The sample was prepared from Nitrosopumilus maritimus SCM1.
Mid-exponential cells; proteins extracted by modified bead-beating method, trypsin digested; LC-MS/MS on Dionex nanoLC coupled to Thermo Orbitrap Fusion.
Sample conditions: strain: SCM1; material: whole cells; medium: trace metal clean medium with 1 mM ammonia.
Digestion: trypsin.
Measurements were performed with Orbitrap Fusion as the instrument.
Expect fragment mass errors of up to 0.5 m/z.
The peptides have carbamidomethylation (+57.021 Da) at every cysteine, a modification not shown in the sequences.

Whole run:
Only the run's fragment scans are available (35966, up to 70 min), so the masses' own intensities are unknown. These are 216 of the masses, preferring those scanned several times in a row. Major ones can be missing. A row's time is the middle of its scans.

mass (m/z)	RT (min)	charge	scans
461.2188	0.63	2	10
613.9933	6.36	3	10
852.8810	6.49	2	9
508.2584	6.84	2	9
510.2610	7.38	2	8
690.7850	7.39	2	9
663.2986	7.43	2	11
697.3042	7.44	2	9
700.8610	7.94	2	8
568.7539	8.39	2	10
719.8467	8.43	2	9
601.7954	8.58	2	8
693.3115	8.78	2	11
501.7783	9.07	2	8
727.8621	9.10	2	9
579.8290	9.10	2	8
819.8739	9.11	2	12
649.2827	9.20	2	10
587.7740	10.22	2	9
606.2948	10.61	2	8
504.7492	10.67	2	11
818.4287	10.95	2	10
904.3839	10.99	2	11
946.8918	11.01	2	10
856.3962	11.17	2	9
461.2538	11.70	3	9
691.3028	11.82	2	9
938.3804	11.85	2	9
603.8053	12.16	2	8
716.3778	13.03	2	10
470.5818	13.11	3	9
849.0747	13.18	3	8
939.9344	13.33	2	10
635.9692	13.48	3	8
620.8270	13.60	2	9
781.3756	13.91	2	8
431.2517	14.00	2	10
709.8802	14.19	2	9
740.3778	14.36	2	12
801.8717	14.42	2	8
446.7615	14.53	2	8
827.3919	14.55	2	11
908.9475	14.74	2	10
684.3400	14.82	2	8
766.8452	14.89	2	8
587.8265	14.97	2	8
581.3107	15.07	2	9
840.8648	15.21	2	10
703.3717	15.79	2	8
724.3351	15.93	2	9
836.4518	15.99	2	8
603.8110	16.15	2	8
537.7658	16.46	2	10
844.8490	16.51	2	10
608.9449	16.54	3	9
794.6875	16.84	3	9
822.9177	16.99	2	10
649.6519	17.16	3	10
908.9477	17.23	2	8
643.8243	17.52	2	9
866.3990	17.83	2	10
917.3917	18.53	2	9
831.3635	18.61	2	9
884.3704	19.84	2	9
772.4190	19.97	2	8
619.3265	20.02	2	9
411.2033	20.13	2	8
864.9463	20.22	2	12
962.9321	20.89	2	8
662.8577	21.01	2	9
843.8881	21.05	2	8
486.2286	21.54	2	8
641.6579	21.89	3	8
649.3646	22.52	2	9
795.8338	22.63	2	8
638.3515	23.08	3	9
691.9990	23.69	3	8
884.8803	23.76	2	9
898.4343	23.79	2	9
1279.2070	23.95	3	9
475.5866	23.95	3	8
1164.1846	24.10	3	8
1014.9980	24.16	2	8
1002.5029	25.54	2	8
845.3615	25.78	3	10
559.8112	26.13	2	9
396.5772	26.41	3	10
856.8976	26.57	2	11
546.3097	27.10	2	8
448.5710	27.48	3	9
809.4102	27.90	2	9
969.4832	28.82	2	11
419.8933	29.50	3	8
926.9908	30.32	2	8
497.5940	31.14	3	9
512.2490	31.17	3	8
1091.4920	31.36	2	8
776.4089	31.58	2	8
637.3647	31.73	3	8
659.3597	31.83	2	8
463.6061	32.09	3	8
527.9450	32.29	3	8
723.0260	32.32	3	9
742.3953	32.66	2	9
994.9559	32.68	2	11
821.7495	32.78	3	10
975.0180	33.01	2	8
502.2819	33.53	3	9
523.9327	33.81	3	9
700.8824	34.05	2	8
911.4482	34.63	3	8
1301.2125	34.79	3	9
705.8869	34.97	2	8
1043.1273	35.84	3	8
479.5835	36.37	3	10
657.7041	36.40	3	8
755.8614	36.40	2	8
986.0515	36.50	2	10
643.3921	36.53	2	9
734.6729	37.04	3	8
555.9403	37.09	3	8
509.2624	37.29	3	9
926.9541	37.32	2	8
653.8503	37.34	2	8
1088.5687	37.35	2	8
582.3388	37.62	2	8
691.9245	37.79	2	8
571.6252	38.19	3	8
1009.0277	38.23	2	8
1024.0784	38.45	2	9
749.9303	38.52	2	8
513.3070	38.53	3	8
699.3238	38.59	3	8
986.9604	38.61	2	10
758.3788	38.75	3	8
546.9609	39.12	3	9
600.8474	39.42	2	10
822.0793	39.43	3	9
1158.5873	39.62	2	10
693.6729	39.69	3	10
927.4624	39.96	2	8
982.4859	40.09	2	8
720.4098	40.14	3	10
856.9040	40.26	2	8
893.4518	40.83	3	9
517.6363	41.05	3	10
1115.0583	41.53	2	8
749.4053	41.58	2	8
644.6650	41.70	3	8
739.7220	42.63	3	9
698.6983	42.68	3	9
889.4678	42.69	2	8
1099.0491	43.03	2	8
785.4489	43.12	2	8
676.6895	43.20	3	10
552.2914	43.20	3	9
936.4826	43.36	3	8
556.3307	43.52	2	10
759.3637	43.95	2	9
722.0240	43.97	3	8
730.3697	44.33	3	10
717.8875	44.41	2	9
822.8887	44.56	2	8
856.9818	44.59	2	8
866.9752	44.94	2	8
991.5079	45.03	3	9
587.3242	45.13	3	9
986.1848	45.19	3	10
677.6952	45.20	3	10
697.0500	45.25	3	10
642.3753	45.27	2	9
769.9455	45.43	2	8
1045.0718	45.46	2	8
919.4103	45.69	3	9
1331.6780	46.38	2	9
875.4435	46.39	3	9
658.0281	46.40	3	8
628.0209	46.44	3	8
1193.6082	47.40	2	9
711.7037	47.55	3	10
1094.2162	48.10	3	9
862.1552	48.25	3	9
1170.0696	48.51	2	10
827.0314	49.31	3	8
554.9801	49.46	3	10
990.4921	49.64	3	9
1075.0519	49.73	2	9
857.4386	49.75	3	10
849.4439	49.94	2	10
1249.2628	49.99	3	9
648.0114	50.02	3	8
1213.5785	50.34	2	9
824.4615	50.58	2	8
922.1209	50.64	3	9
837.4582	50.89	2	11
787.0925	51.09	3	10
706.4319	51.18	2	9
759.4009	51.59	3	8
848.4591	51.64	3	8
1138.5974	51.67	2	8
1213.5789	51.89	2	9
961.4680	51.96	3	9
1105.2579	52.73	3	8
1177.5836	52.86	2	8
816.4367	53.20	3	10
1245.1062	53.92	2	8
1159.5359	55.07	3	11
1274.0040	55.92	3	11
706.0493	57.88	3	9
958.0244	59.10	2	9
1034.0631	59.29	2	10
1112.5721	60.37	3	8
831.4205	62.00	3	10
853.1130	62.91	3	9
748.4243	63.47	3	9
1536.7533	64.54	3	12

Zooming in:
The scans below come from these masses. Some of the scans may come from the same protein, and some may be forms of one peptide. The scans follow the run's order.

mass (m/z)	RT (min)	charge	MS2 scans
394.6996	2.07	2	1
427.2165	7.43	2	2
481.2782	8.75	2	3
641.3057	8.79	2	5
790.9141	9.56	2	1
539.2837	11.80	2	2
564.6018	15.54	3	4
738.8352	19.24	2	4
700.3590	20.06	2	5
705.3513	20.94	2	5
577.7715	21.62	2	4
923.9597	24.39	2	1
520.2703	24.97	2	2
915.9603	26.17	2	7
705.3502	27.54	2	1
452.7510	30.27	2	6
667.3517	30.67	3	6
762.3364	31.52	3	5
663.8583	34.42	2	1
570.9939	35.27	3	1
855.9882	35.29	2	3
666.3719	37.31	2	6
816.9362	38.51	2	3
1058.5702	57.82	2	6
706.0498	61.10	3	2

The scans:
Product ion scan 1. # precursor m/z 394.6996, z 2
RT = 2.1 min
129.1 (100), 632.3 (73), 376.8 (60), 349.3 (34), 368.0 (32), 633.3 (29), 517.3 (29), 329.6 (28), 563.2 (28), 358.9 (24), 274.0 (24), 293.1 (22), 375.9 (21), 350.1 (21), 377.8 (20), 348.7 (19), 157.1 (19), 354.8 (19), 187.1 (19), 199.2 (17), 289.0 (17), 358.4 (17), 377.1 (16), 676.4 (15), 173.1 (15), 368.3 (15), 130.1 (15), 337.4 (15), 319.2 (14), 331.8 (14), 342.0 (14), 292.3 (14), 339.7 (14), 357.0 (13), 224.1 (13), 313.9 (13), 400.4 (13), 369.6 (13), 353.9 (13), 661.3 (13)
Marked peaks:
129.1 a2
632.3 y5
633.3 y5 iso1
517.3 y4
157.1 b2
289.0 y2
First choice: GVDVENR
Match probability: 95%
Source protein: Vinylacetyl-CoA Delta-isomerase (Nmar_0207, A9A1Y2)

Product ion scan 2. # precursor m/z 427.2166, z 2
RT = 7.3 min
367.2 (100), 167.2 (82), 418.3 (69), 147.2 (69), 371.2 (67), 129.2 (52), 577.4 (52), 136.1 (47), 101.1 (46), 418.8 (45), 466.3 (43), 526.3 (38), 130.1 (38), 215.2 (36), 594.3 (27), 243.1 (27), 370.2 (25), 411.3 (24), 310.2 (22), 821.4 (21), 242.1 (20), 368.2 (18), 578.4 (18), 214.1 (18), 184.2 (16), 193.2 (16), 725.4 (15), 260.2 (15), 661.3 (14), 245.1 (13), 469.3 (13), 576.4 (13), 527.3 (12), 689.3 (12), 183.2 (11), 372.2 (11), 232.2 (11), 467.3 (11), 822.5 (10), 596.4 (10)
Marked peaks:
367.2 y3
418.3 parent-H2O^2
147.2 y1
371.2 b3-NH3
129.2 y1-H2O
136.1 imm(Y)
101.1 a1
466.3 y4
526.3 b5-H2O
594.3 y5
243.1 b2-NH3
370.2 b3-H2O
310.2 y2
242.1 b2-H2O
368.2 y3 iso1
725.4 y6
260.2 b2
469.3 b4-H2O
576.4 y5-H2O
689.3 b6-H2O
372.2 b3-NH3 iso1
232.2 a2
467.3 y4 iso1
First choice: QMQVGYK
Match probability: 99%
Source protein: Vinylacetyl-CoA Delta-isomerase (Nmar_0207, A9A1Y2)

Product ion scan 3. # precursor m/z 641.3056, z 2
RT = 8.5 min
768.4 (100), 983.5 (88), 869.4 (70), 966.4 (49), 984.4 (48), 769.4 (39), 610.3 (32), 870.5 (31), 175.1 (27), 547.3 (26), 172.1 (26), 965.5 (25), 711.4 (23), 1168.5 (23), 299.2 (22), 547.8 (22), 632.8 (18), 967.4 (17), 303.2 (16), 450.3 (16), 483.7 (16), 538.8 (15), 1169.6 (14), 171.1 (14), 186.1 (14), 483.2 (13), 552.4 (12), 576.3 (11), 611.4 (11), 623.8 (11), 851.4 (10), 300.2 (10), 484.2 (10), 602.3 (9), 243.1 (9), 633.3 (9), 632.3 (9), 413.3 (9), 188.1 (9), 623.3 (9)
Marked peaks:
768.4 y6
983.5 y8
869.4 y7
966.4 y8-NH3
984.4 y8 iso1
769.4 y6 iso1
610.3 y4
870.5 y7 iso1
175.1 y1
547.3 y9-H2O^2
965.5 y8-H2O
711.4 y5
1168.5 y10
299.2 b3
967.4 y8-NH3 iso1
303.2 y2
450.3 y3
1169.6 y10 iso1
171.1 b2
611.4 y4 iso1
851.4 y7-H2O
632.3 parent-H2O^2
413.3 b4
First choice: LGQNTGTCFQR
Match probability: 99%
Source protein: Vinylacetyl-CoA Delta-isomerase (Nmar_0207, A9A1Y2)

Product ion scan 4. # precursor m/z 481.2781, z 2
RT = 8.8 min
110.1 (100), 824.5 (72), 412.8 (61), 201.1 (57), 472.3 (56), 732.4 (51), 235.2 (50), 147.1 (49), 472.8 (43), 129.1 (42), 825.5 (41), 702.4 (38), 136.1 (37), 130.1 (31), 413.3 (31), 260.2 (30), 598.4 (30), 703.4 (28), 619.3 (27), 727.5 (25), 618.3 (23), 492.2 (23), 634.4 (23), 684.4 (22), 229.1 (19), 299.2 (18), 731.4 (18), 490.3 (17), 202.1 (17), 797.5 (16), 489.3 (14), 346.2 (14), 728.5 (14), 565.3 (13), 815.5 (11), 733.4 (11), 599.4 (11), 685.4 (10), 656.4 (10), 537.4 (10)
Marked peaks:
824.5 y8
412.8 y8^2
472.3 parent-H2O^2
235.2 b2
147.1 y1
129.1 y1-H2O
825.5 y8 iso1
702.4 b7
260.2 y2
598.4 y6
727.5 y7
492.2 b5
684.4 b7-H2O
797.5 b8-H2O
346.2 b3-H2O
728.5 y7 iso1
815.5 b8
599.4 y6 iso1
685.4 b7-H2O iso1
First choice: HPEAGPLLK
Match probability: 99%
Source protein: Vinylacetyl-CoA Delta-isomerase (Nmar_0207, A9A1Y2)

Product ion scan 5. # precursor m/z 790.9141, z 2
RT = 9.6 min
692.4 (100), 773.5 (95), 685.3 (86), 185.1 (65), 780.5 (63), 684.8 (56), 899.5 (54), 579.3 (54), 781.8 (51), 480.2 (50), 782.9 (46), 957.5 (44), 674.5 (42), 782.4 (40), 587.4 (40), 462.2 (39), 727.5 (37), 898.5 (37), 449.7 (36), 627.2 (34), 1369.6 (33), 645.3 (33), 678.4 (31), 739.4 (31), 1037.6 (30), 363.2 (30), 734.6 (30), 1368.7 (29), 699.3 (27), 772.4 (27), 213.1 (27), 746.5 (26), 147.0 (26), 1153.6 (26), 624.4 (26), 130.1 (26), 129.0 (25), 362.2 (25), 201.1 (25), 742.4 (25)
Marked peaks:
685.3 y13^2
185.1 a2
780.5 y8
781.8 parent-H2O^2
957.5 b9
627.2 y12^2
1037.6 y10
734.6 y14^2
1368.7 y13
213.1 b2
147.0 y1
624.4 y6
130.1 y1-NH3
129.0 y1-H2O
362.2 y4
201.1 y2-NH3
First choice: IVDTDEKGVYVSGAK
Match probability: 99%
Source protein: Vinylacetyl-CoA Delta-isomerase (Nmar_0207, A9A1Y2)

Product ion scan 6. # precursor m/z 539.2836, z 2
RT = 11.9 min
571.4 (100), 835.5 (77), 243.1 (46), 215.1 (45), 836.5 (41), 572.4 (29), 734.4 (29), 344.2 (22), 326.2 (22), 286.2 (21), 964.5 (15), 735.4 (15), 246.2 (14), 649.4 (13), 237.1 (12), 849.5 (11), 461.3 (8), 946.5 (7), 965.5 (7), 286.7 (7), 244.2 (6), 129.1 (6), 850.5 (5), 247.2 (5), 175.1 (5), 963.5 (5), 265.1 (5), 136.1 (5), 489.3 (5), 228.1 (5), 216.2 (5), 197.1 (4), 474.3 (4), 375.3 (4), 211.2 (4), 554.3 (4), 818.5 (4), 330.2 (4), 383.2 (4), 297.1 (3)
Marked peaks:
571.4 y5
835.5 y7
243.1 b2
215.1 a2
836.5 y7 iso1
572.4 y5 iso1
734.4 y6
344.2 b3
326.2 b3-H2O
286.2 y5^2
964.5 y8
735.4 y6 iso1
246.2 y2
946.5 y8-H2O
965.5 y8 iso1
175.1 y1
136.1 imm(Y)
489.3 b4-H2O
228.1 y2-H2O
474.3 y4
375.3 y3
554.3 y5-NH3
818.5 y7-NH3
First choice: LETYPVEAR
Match probability: 99%
Source protein: Rieske (2Fe-2S) domain protein (Nmar_0965, A9A2F0)

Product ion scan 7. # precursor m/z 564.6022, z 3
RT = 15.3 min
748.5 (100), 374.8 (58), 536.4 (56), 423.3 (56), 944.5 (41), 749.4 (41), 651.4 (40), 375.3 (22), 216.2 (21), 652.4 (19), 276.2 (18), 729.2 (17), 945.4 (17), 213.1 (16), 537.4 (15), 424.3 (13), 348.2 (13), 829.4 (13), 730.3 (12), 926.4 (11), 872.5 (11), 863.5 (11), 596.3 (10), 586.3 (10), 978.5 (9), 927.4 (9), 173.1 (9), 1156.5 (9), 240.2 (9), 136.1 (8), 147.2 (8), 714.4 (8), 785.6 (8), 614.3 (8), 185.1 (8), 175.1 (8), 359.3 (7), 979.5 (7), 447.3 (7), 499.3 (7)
Marked peaks:
748.5 y6
374.8 y6^2
536.4 y4
423.3 y3
944.5 b9
749.4 y6 iso1
651.4 y5
216.2 b2
652.4 y5 iso1
276.2 y2
945.4 b9 iso1
537.4 y4 iso1
424.3 y3 iso1
829.4 b8
926.4 b9-H2O
863.5 y7
586.3 b6
978.5 y8
1156.5 b11
714.4 b7
175.1 y1
979.5 y8 iso1
First choice: SKGPSEQDDPDLFTR
Match probability: 99%
Source protein: Vinylacetyl-CoA Delta-isomerase (Nmar_0207, A9A1Y2)

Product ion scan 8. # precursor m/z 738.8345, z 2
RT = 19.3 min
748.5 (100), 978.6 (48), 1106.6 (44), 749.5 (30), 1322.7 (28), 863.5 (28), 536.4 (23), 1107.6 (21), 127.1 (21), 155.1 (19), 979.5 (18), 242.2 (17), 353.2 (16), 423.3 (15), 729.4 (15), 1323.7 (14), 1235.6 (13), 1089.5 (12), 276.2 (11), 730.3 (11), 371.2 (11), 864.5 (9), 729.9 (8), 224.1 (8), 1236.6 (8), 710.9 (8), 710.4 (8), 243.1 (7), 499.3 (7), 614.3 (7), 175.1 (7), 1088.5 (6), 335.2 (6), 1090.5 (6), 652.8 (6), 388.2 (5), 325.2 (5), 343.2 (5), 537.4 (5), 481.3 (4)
Relative to scan 7, the neutral mass is about 215.13 Da lighter. The peaks in common include scan 7's y1, y2, y3, y4, y6, y7 and y8. Moved by the same mass: that scan's b6 to 371.2 (b4 here), b7 to 499.3 (b5 here), b8 to 614.3 (b6 here), b9 to 729.4 (b7 here).
Marked peaks:
748.5 y6
978.6 y8
1106.6 y9
749.5 y6 iso1
1322.7 y11
863.5 y7
536.4 y4
1107.6 y9 iso1
127.1 a2
155.1 b2
979.5 y8 iso1
242.2 b3
353.2 b4-H2O
423.3 y3
729.4 b7
1323.7 y11 iso1
1235.6 y10
1089.5 y9-NH3
276.2 y2
371.2 b4
864.5 y7 iso1
729.9 parent-H2O^2
224.1 b3-H2O
1236.6 y10 iso1
710.4 y12^2
499.3 b5
614.3 b6
175.1 y1
1088.5 y9-H2O
1090.5 y9-NH3 iso1
652.8 y11-H2O^2
343.2 a4
537.4 y4 iso1
481.3 b5-H2O
First choice: GPSEQDDPDLFTR
Match probability: 99%
Source protein: Vinylacetyl-CoA Delta-isomerase (Nmar_0207, A9A1Y2)

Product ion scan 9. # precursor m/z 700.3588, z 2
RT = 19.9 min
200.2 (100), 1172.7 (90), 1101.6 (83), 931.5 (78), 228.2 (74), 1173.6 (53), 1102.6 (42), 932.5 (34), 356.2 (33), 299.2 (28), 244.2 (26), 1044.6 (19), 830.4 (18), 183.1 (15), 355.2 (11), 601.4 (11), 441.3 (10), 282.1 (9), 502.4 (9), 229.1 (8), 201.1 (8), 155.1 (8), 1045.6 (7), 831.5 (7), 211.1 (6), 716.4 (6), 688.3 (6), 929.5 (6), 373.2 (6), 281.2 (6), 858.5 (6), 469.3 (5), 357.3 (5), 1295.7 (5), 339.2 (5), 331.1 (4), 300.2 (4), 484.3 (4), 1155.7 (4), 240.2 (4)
Marked peaks:
200.2 a2
1172.7 y11
1101.6 y10
931.5 y8
228.2 b2
1173.6 y11 iso1
1102.6 y10 iso1
932.5 y8 iso1
356.2 b4
299.2 b3
244.2 y2
1044.6 y9
830.4 y7
355.2 y3-H2O
601.4 y5
441.3 a5
282.1 b3-NH3
502.4 y4
1045.6 y9 iso1
831.5 y7 iso1
211.1 b2-NH3
716.4 y6
373.2 y3
281.2 b3-H2O
469.3 b5
357.3 b4 iso1
339.2 b4-NH3
484.3 y4-H2O
1155.7 y11-NH3
First choice: NLAGITNDVEEPK
Match probability: 99%
Source protein: Vinylacetyl-CoA Delta-isomerase (Nmar_0207, A9A1Y2)

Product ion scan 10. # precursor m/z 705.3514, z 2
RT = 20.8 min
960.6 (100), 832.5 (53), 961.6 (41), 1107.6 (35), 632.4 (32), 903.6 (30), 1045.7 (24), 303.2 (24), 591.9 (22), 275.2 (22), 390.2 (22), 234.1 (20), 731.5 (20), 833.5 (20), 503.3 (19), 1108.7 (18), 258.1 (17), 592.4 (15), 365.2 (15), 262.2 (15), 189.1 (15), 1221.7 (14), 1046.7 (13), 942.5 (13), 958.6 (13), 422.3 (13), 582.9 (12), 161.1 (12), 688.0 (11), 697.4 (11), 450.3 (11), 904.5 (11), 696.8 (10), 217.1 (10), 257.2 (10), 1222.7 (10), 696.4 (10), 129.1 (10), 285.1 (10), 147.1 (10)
Marked peaks: no assignments
First choice: no reliable match

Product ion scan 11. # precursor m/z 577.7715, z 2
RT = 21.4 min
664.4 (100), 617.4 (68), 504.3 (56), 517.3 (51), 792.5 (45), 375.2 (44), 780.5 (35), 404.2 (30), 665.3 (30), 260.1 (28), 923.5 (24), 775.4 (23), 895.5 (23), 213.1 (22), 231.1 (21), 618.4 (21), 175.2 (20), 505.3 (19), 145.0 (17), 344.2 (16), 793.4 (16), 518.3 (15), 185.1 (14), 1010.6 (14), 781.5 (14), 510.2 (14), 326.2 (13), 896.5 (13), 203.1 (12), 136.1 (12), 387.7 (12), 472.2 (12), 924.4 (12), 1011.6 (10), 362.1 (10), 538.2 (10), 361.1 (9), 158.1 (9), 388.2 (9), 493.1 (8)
Marked peaks:
617.4 y5
504.3 y4
375.2 b4 or y3
780.5 y6
260.1 b3
895.5 y7
618.4 y5 iso1
175.2 y1
505.3 y4 iso1
145.0 b2
1010.6 y8
781.5 y6 iso1
510.2 a5
896.5 y7 iso1
136.1 imm(Y)
1011.6 y8 iso1
538.2 b5
158.1 y1-NH3
First choice: SGDDYIESLR
Match probability: 99%
Source protein: Vinylacetyl-CoA Delta-isomerase (Nmar_0207, A9A1Y2)

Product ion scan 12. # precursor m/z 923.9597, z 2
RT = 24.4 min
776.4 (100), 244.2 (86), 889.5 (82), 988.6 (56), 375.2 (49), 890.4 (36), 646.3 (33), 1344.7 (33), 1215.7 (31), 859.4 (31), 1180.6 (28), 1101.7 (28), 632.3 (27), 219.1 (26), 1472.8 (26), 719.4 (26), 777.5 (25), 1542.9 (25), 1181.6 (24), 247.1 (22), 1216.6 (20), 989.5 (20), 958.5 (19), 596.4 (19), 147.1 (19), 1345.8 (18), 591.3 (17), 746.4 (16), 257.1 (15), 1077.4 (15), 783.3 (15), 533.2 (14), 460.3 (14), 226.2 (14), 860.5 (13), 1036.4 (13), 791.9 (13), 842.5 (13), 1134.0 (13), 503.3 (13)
Marked peaks:
776.4 y8
244.2 y2
889.5 y9
988.6 y10
375.2 b3
890.4 y9 iso1
1344.7 y13
1215.7 y12
859.4 b7
1101.7 y11
632.3 b5
219.1 a2
1472.8 y14
719.4 y7
777.5 y8 iso1
247.1 b2
1216.6 y12 iso1
989.5 y10 iso1
958.5 b8
147.1 y1
1345.8 y13 iso1
591.3 y5
746.4 b6
460.3 y4
226.2 y2-H2O
860.5 b7 iso1
791.9 y15-H2O^2
842.5 b7-NH3
503.3 b4
First choice: M[+15.9949]VQQENLVIGGAMTDPK
Match probability: 99%
Source protein: Vinylacetyl-CoA Delta-isomerase (Nmar_0207, A9A1Y2)

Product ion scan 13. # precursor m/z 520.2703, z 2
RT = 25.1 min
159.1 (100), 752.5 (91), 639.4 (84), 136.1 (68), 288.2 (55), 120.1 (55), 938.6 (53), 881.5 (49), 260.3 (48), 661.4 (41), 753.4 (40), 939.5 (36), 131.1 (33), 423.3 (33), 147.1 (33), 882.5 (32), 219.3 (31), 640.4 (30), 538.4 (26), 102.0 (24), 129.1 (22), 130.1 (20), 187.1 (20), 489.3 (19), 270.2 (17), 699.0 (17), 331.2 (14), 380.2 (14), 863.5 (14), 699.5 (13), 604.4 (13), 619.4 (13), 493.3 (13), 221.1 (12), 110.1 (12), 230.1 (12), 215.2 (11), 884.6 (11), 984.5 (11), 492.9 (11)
Marked peaks:
159.1 b2
752.5 y6
639.4 y5
136.1 imm(Y)
288.2 b3
938.6 y8
881.5 y7
260.3 y2
753.4 y6 iso1
939.5 y8 iso1
131.1 a2
423.3 y3
147.1 y1
882.5 y7 iso1
640.4 y5 iso1
538.4 y4
129.1 y1-H2O
270.2 b3-H2O
863.5 y7-H2O
First choice: TGELTDYLK
Match probability: 99%
Source protein: Rieske (2Fe-2S) domain protein (Nmar_0965, A9A2F0)

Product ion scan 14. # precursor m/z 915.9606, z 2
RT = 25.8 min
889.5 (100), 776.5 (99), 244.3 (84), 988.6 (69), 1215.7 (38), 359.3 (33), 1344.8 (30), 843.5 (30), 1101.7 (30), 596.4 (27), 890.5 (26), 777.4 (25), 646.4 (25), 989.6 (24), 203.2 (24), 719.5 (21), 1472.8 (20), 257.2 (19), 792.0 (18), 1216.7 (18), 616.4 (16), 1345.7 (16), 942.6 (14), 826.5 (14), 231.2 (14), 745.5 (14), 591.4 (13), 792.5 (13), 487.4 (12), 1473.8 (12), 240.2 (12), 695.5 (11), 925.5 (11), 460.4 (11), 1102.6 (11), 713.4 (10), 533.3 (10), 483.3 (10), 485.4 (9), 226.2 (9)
Relative to scan 12, the neutral mass is about 16.00 Da lighter. Recurring here: scan 12's y5, y7, y8, y9, y10, y11, y12 and y13. Moved by the same mass: that scan's b2 to 231.2, b4 to 487.4, b5 to 616.4, b7 to 843.5, b8 to 942.6.
Marked peaks:
889.5 y9
776.5 y8
244.3 y2
988.6 y10
1215.7 y12
359.3 y3 or b3
1344.8 y13
843.5 b7
1101.7 y11
890.5 y9 iso1
777.4 y8 iso1
989.6 y10 iso1
203.2 a2
719.5 y7
1472.8 y14 or b14
792.0 y15-H2O^2
1216.7 y12 iso1
616.4 b5
1345.7 y13 iso1
942.6 b8
826.5 b7-NH3
231.2 b2
591.4 y5
487.4 b4
925.5 b8-NH3
460.4 y4
1102.6 y11 iso1
713.4 b6-NH3
226.2 y2-H2O
First choice: MVQQENLVIGGAMTDPK
Match probability: 99%
Source protein: Vinylacetyl-CoA Delta-isomerase (Nmar_0207, A9A1Y2)

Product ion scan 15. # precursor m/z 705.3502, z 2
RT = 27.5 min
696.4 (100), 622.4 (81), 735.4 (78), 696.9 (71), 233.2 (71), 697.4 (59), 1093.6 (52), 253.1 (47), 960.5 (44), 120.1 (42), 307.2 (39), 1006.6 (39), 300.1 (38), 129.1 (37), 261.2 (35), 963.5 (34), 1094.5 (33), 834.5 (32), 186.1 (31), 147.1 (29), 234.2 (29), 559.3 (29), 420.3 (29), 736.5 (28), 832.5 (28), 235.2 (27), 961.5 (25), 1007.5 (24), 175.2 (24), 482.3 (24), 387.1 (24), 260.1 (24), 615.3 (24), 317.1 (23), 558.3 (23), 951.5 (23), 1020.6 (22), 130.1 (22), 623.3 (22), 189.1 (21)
Marked peaks:
696.4 parent-H2O^2
960.5 b9
120.1 imm(F)
961.5 b9 iso1
175.2 y1
First choice: KLGQNTGTCFQR
Match probability: 35%
Next best: another sequence or form (65%)
Source protein: Vinylacetyl-CoA Delta-isomerase (Nmar_0207, A9A1Y2), if the peptide is right

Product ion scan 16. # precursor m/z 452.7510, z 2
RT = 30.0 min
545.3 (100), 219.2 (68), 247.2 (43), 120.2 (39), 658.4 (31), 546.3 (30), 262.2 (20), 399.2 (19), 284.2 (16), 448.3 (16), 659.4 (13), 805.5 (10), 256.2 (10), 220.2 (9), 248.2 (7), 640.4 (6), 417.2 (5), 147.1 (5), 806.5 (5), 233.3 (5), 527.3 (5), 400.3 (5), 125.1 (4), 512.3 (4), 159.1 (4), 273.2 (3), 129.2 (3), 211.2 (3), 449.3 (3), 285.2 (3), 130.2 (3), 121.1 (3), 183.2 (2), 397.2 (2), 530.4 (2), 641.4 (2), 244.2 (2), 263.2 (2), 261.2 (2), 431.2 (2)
Marked peaks:
545.3 y4
219.2 a2
247.2 b2
120.2 imm(F)
658.4 y5
546.3 y4 iso1
262.2 y2
448.3 y3
659.4 y5 iso1
805.5 y6
640.4 y5-H2O
147.1 y1
806.5 y6 iso1
527.3 y4-H2O
159.1 imm(W)
273.2 y4^2
129.2 y1-H2O
449.3 y3 iso1
244.2 y2-H2O
431.2 y3-NH3
First choice: VFIPWDK
Match probability: 99%
Source protein: Vinylacetyl-CoA Delta-isomerase (Nmar_0207, A9A1Y2)

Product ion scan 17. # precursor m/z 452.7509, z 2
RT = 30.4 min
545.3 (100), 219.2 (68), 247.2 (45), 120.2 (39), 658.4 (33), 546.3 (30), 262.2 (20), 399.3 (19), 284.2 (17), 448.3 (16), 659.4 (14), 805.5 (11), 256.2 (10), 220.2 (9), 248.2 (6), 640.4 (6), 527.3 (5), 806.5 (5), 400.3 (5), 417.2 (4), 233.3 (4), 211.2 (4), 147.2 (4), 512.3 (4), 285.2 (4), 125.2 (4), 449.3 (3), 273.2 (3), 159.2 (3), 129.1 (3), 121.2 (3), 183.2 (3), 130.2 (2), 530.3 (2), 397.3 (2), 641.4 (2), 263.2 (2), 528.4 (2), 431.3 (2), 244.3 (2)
The same precursor as scan 16 and at about the same time. The peaks in common include that scan's b2, y1, y2, y3, y4, y4^2, y5 and y6.
Marked peaks:
545.3 y4
219.2 a2
247.2 b2
120.2 imm(F)
658.4 y5
546.3 y4 iso1
262.2 y2
448.3 y3
659.4 y5 iso1
805.5 y6
640.4 y5-H2O
527.3 y4-H2O
806.5 y6 iso1
147.2 y1
449.3 y3 iso1
273.2 y4^2
159.2 imm(W)
129.1 y1-H2O
528.4 y4-H2O iso1
431.3 y3-NH3
First choice: VFIPWDK
Match probability: 99%
Source protein: Vinylacetyl-CoA Delta-isomerase (Nmar_0207, A9A1Y2)

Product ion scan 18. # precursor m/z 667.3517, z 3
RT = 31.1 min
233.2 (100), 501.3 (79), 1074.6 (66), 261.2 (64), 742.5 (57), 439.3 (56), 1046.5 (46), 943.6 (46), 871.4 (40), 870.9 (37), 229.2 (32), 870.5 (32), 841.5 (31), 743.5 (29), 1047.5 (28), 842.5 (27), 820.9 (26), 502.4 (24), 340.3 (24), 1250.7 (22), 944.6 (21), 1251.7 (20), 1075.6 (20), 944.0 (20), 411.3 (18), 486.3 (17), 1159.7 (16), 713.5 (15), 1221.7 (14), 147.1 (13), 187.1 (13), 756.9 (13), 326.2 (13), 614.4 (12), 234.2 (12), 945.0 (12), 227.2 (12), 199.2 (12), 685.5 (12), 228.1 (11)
Marked peaks:
501.3 y5
742.5 y8
1046.5 b9
841.5 y9
743.5 y8 iso1
1047.5 b9 iso1
502.4 y5 iso1
944.0 y18^2
1159.7 b10
147.1 y1
187.1 a2
326.2 b3-H2O
614.4 y6
685.5 y7
First choice: LTESDKDWAIVGAIPADAK
Match probability: 90%
Source protein: Vinylacetyl-CoA Delta-isomerase (Nmar_0207, A9A1Y2)

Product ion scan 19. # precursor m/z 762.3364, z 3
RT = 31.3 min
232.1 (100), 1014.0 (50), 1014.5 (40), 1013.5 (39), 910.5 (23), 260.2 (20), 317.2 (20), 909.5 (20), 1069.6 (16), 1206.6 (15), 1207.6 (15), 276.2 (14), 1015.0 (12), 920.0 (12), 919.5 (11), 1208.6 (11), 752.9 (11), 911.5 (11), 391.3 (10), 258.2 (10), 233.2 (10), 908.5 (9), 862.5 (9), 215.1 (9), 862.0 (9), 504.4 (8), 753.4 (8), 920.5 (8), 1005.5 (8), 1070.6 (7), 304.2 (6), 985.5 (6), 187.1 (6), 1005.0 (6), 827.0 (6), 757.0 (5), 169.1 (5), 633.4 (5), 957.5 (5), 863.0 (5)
Marked peaks:
232.1 a2
1013.5 y18^2
910.5 y16-H2O^2
260.2 b2
317.2 b3
1069.6 y9
1206.6 y10
276.2 y2
919.5 y16^2
391.3 y3
258.2 y2-H2O
862.0 y15^2
504.4 y4
753.4 b14^2
1005.5 b18^2
1070.6 y9 iso1
633.4 y5
First choice: CVGMDAMNSLHSTTFEIDEK
Match probability: 99%
Source protein: Vinylacetyl-CoA Delta-isomerase (Nmar_0207, A9A1Y2)

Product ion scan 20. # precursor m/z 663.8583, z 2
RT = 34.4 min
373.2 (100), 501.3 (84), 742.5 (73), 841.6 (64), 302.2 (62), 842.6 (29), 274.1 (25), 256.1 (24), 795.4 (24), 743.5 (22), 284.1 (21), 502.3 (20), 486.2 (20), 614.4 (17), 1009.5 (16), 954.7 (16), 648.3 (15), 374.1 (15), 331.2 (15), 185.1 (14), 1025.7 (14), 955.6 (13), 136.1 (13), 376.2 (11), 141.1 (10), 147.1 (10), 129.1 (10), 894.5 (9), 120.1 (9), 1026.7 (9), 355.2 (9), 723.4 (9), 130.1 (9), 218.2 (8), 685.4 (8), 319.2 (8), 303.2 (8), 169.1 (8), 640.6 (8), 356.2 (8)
Against scan 18, the neutral mass is about 673.33 Da lighter. The peaks in common include scan 18's y1, y5, y6, y7, y8 and y9. Moved by the same mass: scan 18's b9 to 373.2 (b3 here), b10 to 486.2 (b4 here).
Marked peaks:
373.2 b3
501.3 y5
742.5 y8
841.6 y9
302.2 b2
842.6 y9 iso1
274.1 a2
743.5 y8 iso1
284.1 b2-H2O
502.3 y5 iso1
486.2 b4
614.4 y6
954.7 y10
374.1 b3 iso1
1025.7 y11
147.1 y1
129.1 y1-H2O
1026.7 y11 iso1
355.2 b3-H2O
218.2 y2
685.4 y7
First choice: DWAIVGAIPADAK
Match probability: 99%
Source protein: Vinylacetyl-CoA Delta-isomerase (Nmar_0207, A9A1Y2)

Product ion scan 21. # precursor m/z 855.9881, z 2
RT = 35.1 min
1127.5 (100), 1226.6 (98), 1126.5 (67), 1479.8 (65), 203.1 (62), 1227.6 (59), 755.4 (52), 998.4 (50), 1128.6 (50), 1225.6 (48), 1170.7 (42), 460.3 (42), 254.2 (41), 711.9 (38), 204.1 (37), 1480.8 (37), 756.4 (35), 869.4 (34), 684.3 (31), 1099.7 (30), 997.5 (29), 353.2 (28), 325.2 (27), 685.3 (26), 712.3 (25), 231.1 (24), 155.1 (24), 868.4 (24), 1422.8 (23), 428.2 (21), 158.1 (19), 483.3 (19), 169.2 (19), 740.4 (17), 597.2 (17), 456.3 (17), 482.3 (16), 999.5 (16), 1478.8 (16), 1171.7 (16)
Marked peaks:
1170.7 y12
460.3 y4
1099.7 y11
428.2 b4
1171.7 y12 iso1
First choice: LAQDIAGGLVVTLPSEK
Match probability: 90%
Source protein: Vinylacetyl-CoA Delta-isomerase (Nmar_0207, A9A1Y2)

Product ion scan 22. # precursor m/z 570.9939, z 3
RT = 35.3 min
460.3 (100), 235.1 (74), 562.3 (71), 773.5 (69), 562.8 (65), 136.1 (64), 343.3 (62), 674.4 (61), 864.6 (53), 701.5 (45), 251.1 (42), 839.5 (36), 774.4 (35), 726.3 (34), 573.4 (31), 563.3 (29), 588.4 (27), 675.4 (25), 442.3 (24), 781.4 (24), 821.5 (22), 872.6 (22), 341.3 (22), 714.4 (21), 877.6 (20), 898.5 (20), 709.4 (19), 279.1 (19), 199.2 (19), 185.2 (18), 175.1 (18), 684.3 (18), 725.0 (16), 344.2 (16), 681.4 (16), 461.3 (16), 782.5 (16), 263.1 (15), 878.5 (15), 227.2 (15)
Marked peaks:
460.3 y4
773.5 y7
674.4 y6
839.5 b9
774.4 y7 iso1
726.3 b8
573.4 y5
675.4 y6 iso1
442.3 y4-H2O
821.5 b9-H2O
872.6 y8
709.4 b8-NH3 or b15-H2O^2
185.2 b2
461.3 y4 iso1
First choice: LAQDIAGGLVVTLPSEK
Match probability: 90%
Source protein: Vinylacetyl-CoA Delta-isomerase (Nmar_0207, A9A1Y2)

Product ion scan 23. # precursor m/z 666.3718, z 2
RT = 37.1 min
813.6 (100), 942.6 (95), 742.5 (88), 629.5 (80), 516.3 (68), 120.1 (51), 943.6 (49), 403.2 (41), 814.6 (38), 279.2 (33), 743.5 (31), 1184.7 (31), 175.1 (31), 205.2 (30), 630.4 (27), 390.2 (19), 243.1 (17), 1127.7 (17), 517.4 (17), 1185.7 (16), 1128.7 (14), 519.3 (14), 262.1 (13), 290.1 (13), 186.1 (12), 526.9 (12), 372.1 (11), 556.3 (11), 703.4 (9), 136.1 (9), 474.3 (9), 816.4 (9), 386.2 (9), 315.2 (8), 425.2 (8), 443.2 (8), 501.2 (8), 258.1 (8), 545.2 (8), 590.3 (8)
Marked peaks:
813.6 y7
942.6 y8
742.5 y6
629.5 y5
516.3 y4
943.6 y8 iso1
403.2 y3
814.6 y7 iso1
743.5 y6 iso1
1184.7 y11
175.1 y1
205.2 b2
630.4 y5 iso1
390.2 b4
1127.7 y10
517.4 y4 iso1
1185.7 y11 iso1
1128.7 y10 iso1
519.3 b5
262.1 b3
290.1 y2
526.9 y9-H2O^2
372.1 b4-H2O or y6^2
703.4 b7
816.4 b8
386.2 y3-NH3
501.2 b5-H2O
590.3 b6
First choice: FGGQEALIILDR
Match probability: 99%
Source protein: Vinylacetyl-CoA Delta-isomerase (Nmar_0207, A9A1Y2)

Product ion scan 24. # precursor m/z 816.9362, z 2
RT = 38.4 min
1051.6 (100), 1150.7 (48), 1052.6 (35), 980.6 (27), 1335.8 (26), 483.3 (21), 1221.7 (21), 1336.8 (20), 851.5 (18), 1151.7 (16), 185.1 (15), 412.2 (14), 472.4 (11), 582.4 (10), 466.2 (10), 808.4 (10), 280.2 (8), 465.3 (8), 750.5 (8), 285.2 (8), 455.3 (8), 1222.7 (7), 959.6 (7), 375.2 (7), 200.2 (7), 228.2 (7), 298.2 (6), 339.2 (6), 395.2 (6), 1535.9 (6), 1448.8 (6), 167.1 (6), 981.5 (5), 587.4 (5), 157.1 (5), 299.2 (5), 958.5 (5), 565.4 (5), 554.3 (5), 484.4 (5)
Marked peaks:
1051.6 y9
1150.7 y10
1052.6 y9 iso1
980.6 y8
1335.8 y12
483.3 b5
1221.7 y11
1336.8 y12 iso1
851.5 y7
1151.7 y10 iso1
185.1 b2
412.2 b4
472.4 y4
582.4 b6
466.2 b5-NH3
280.2 b3-H2O
465.3 b5-H2O
750.5 y6
1222.7 y11 iso1
298.2 b3
395.2 b4-NH3
1535.9 y14
1448.8 y13
167.1 b2-H2O
981.5 y8 iso1
587.4 y5
565.4 b6-NH3
554.3 a6
484.4 b5 iso1
First choice: PSINAVAETYDLALR
Match probability: 99%
Source protein: Vinylacetyl-CoA Delta-isomerase (Nmar_0207, A9A1Y2)

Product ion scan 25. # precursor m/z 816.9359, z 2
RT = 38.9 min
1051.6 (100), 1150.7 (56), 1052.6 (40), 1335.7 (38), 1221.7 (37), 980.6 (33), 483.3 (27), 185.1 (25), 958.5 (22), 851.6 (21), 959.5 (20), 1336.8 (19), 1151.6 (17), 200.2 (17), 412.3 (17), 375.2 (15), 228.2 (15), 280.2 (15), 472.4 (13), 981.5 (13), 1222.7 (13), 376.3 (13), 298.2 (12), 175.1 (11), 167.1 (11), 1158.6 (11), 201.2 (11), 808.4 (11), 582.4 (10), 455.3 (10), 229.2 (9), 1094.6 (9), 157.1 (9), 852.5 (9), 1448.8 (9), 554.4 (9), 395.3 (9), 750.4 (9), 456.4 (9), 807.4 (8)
The same precursor as scan 24. Shared peaks include scan 24's y6, y7, y8, y9, y10, y11, y12 and y13.
Marked peaks:
1051.6 y9
1150.7 y10
1052.6 y9 iso1
1335.7 y12
1221.7 y11
980.6 y8
483.3 b5
185.1 b2
851.6 y7
1336.8 y12 iso1
1151.6 y10 iso1
412.3 b4
280.2 b3-H2O
472.4 y4
981.5 y8 iso1
1222.7 y11 iso1
298.2 b3
175.1 y1
167.1 b2-H2O
582.4 b6
455.3 a5 or y4-NH3
157.1 a2
852.5 y7 iso1
1448.8 y13
554.4 a6
395.3 b4-NH3
750.4 y6
First choice: PSINAVAETYDLALR
Match probability: 99%
Source protein: Vinylacetyl-CoA Delta-isomerase (Nmar_0207, A9A1Y2)

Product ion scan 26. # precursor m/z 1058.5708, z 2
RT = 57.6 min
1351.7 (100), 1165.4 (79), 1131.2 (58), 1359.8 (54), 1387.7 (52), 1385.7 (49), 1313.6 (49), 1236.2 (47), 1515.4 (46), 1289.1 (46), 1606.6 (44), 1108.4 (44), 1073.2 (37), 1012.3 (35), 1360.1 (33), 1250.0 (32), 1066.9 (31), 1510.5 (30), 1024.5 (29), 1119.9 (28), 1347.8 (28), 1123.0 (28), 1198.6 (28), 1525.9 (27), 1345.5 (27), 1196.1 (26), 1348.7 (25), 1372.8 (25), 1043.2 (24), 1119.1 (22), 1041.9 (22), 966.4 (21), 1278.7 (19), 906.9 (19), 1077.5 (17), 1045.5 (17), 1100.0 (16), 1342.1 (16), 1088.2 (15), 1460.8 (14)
Marked peaks:
1347.8 y14
1348.7 y14 iso1
1077.5 y10
1460.8 y15
First choice: TGLGDVLIGAAATIADYNGVPK
Match probability: 60%
Next best: another sequence or form (40%)
Source protein: Vinylacetyl-CoA Delta-isomerase (Nmar_0207, A9A1Y2), if the peptide is right

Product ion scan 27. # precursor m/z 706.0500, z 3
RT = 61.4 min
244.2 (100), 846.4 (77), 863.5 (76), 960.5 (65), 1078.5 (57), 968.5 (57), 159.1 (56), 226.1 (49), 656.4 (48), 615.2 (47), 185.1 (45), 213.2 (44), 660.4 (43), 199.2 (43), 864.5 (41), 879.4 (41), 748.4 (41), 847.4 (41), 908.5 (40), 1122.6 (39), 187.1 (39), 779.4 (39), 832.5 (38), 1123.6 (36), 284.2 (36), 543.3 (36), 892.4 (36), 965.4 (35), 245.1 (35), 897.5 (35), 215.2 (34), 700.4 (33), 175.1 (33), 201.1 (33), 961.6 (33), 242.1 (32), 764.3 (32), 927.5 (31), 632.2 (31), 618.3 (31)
Marked peaks:
244.2 y2
863.5 y8
968.5 b11
159.1 b2
226.1 y2-H2O
656.4 b7
864.5 y8 iso1
543.3 b6
897.5 b10
700.4 parent-H2O^3
618.3 b14-H2O^2
First choice: TGLGDVLIGAAATIADYNGVPK
Match probability: 90%
Source protein: Vinylacetyl-CoA Delta-isomerase (Nmar_0207, A9A1Y2)

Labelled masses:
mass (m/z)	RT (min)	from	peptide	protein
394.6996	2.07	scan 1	GVDVENR	Vinylacetyl-CoA Delta-isomerase (A9A1Y2)
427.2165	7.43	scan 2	QMQVGYK	Vinylacetyl-CoA Delta-isomerase (A9A1Y2)
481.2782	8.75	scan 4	HPEAGPLLK	Vinylacetyl-CoA Delta-isomerase (A9A1Y2)
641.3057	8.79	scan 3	LGQNTGTCFQR	Vinylacetyl-CoA Delta-isomerase (A9A1Y2)
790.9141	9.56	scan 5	IVDTDEKGVYVSGAK	Vinylacetyl-CoA Delta-isomerase (A9A1Y2)
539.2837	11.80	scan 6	LETYPVEAR	Rieske (2Fe-2S) domain protein (A9A2F0)
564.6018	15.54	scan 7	SKGPSEQDDPDLFTR	Vinylacetyl-CoA Delta-isomerase (A9A1Y2)
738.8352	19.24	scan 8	GPSEQDDPDLFTR	Vinylacetyl-CoA Delta-isomerase (A9A1Y2)
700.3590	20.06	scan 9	NLAGITNDVEEPK	Vinylacetyl-CoA Delta-isomerase (A9A1Y2)
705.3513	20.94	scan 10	unlabelled	-
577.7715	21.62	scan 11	SGDDYIESLR	Vinylacetyl-CoA Delta-isomerase (A9A1Y2)
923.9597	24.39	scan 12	M[+15.9949]VQQENLVIGGAMTDPK	Vinylacetyl-CoA Delta-isomerase (A9A1Y2)
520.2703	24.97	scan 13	TGELTDYLK	Rieske (2Fe-2S) domain protein (A9A2F0)
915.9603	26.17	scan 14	MVQQENLVIGGAMTDPK	Vinylacetyl-CoA Delta-isomerase (A9A1Y2)
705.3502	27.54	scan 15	KLGQNTGTCFQR (only a guess)	Vinylacetyl-CoA Delta-isomerase (A9A1Y2), if the peptide is right
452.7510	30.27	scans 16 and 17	VFIPWDK	Vinylacetyl-CoA Delta-isomerase (A9A1Y2)
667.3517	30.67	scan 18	LTESDKDWAIVGAIPADAK	Vinylacetyl-CoA Delta-isomerase (A9A1Y2)
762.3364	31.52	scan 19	CVGMDAMNSLHSTTFEIDEK	Vinylacetyl-CoA Delta-isomerase (A9A1Y2)
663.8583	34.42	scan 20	DWAIVGAIPADAK	Vinylacetyl-CoA Delta-isomerase (A9A1Y2)
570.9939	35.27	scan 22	LAQDIAGGLVVTLPSEK	Vinylacetyl-CoA Delta-isomerase (A9A1Y2)
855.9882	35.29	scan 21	LAQDIAGGLVVTLPSEK	Vinylacetyl-CoA Delta-isomerase (A9A1Y2)
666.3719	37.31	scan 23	FGGQEALIILDR	Vinylacetyl-CoA Delta-isomerase (A9A1Y2)
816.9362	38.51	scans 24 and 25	PSINAVAETYDLALR	Vinylacetyl-CoA Delta-isomerase (A9A1Y2)
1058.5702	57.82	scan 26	TGLGDVLIGAAATIADYNGVPK (uncertain)	Vinylacetyl-CoA Delta-isomerase (A9A1Y2), if the peptide is right
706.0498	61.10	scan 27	TGLGDVLIGAAATIADYNGVPK	Vinylacetyl-CoA Delta-isomerase (A9A1Y2)

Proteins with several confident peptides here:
- Scans 1, 2, 3, 4, 5, 7, 8, 9, 11, 12, 14, 16, 17, 18, 19, 20, 21, 22, 23, 24, 25 and 27: 18 peptides of Vinylacetyl-CoA Delta-isomerase (Nmar_0207, A9A1Y2). These scans cover residues 10-19, 43-57, 96-126, 141-157, 161-190, 210-228, 256-274, 303-324, 385-401, 405-413, 421-427, 467-473 and 479-491 of its 508 residues. Scans 15 and 26 may belong here too.
- Scans 6 and 13: 2 peptides of Rieske (2Fe-2S) domain protein (Nmar_0965, A9A2F0). These scans cover residues 72-80 and 84-92 of its 100 residues.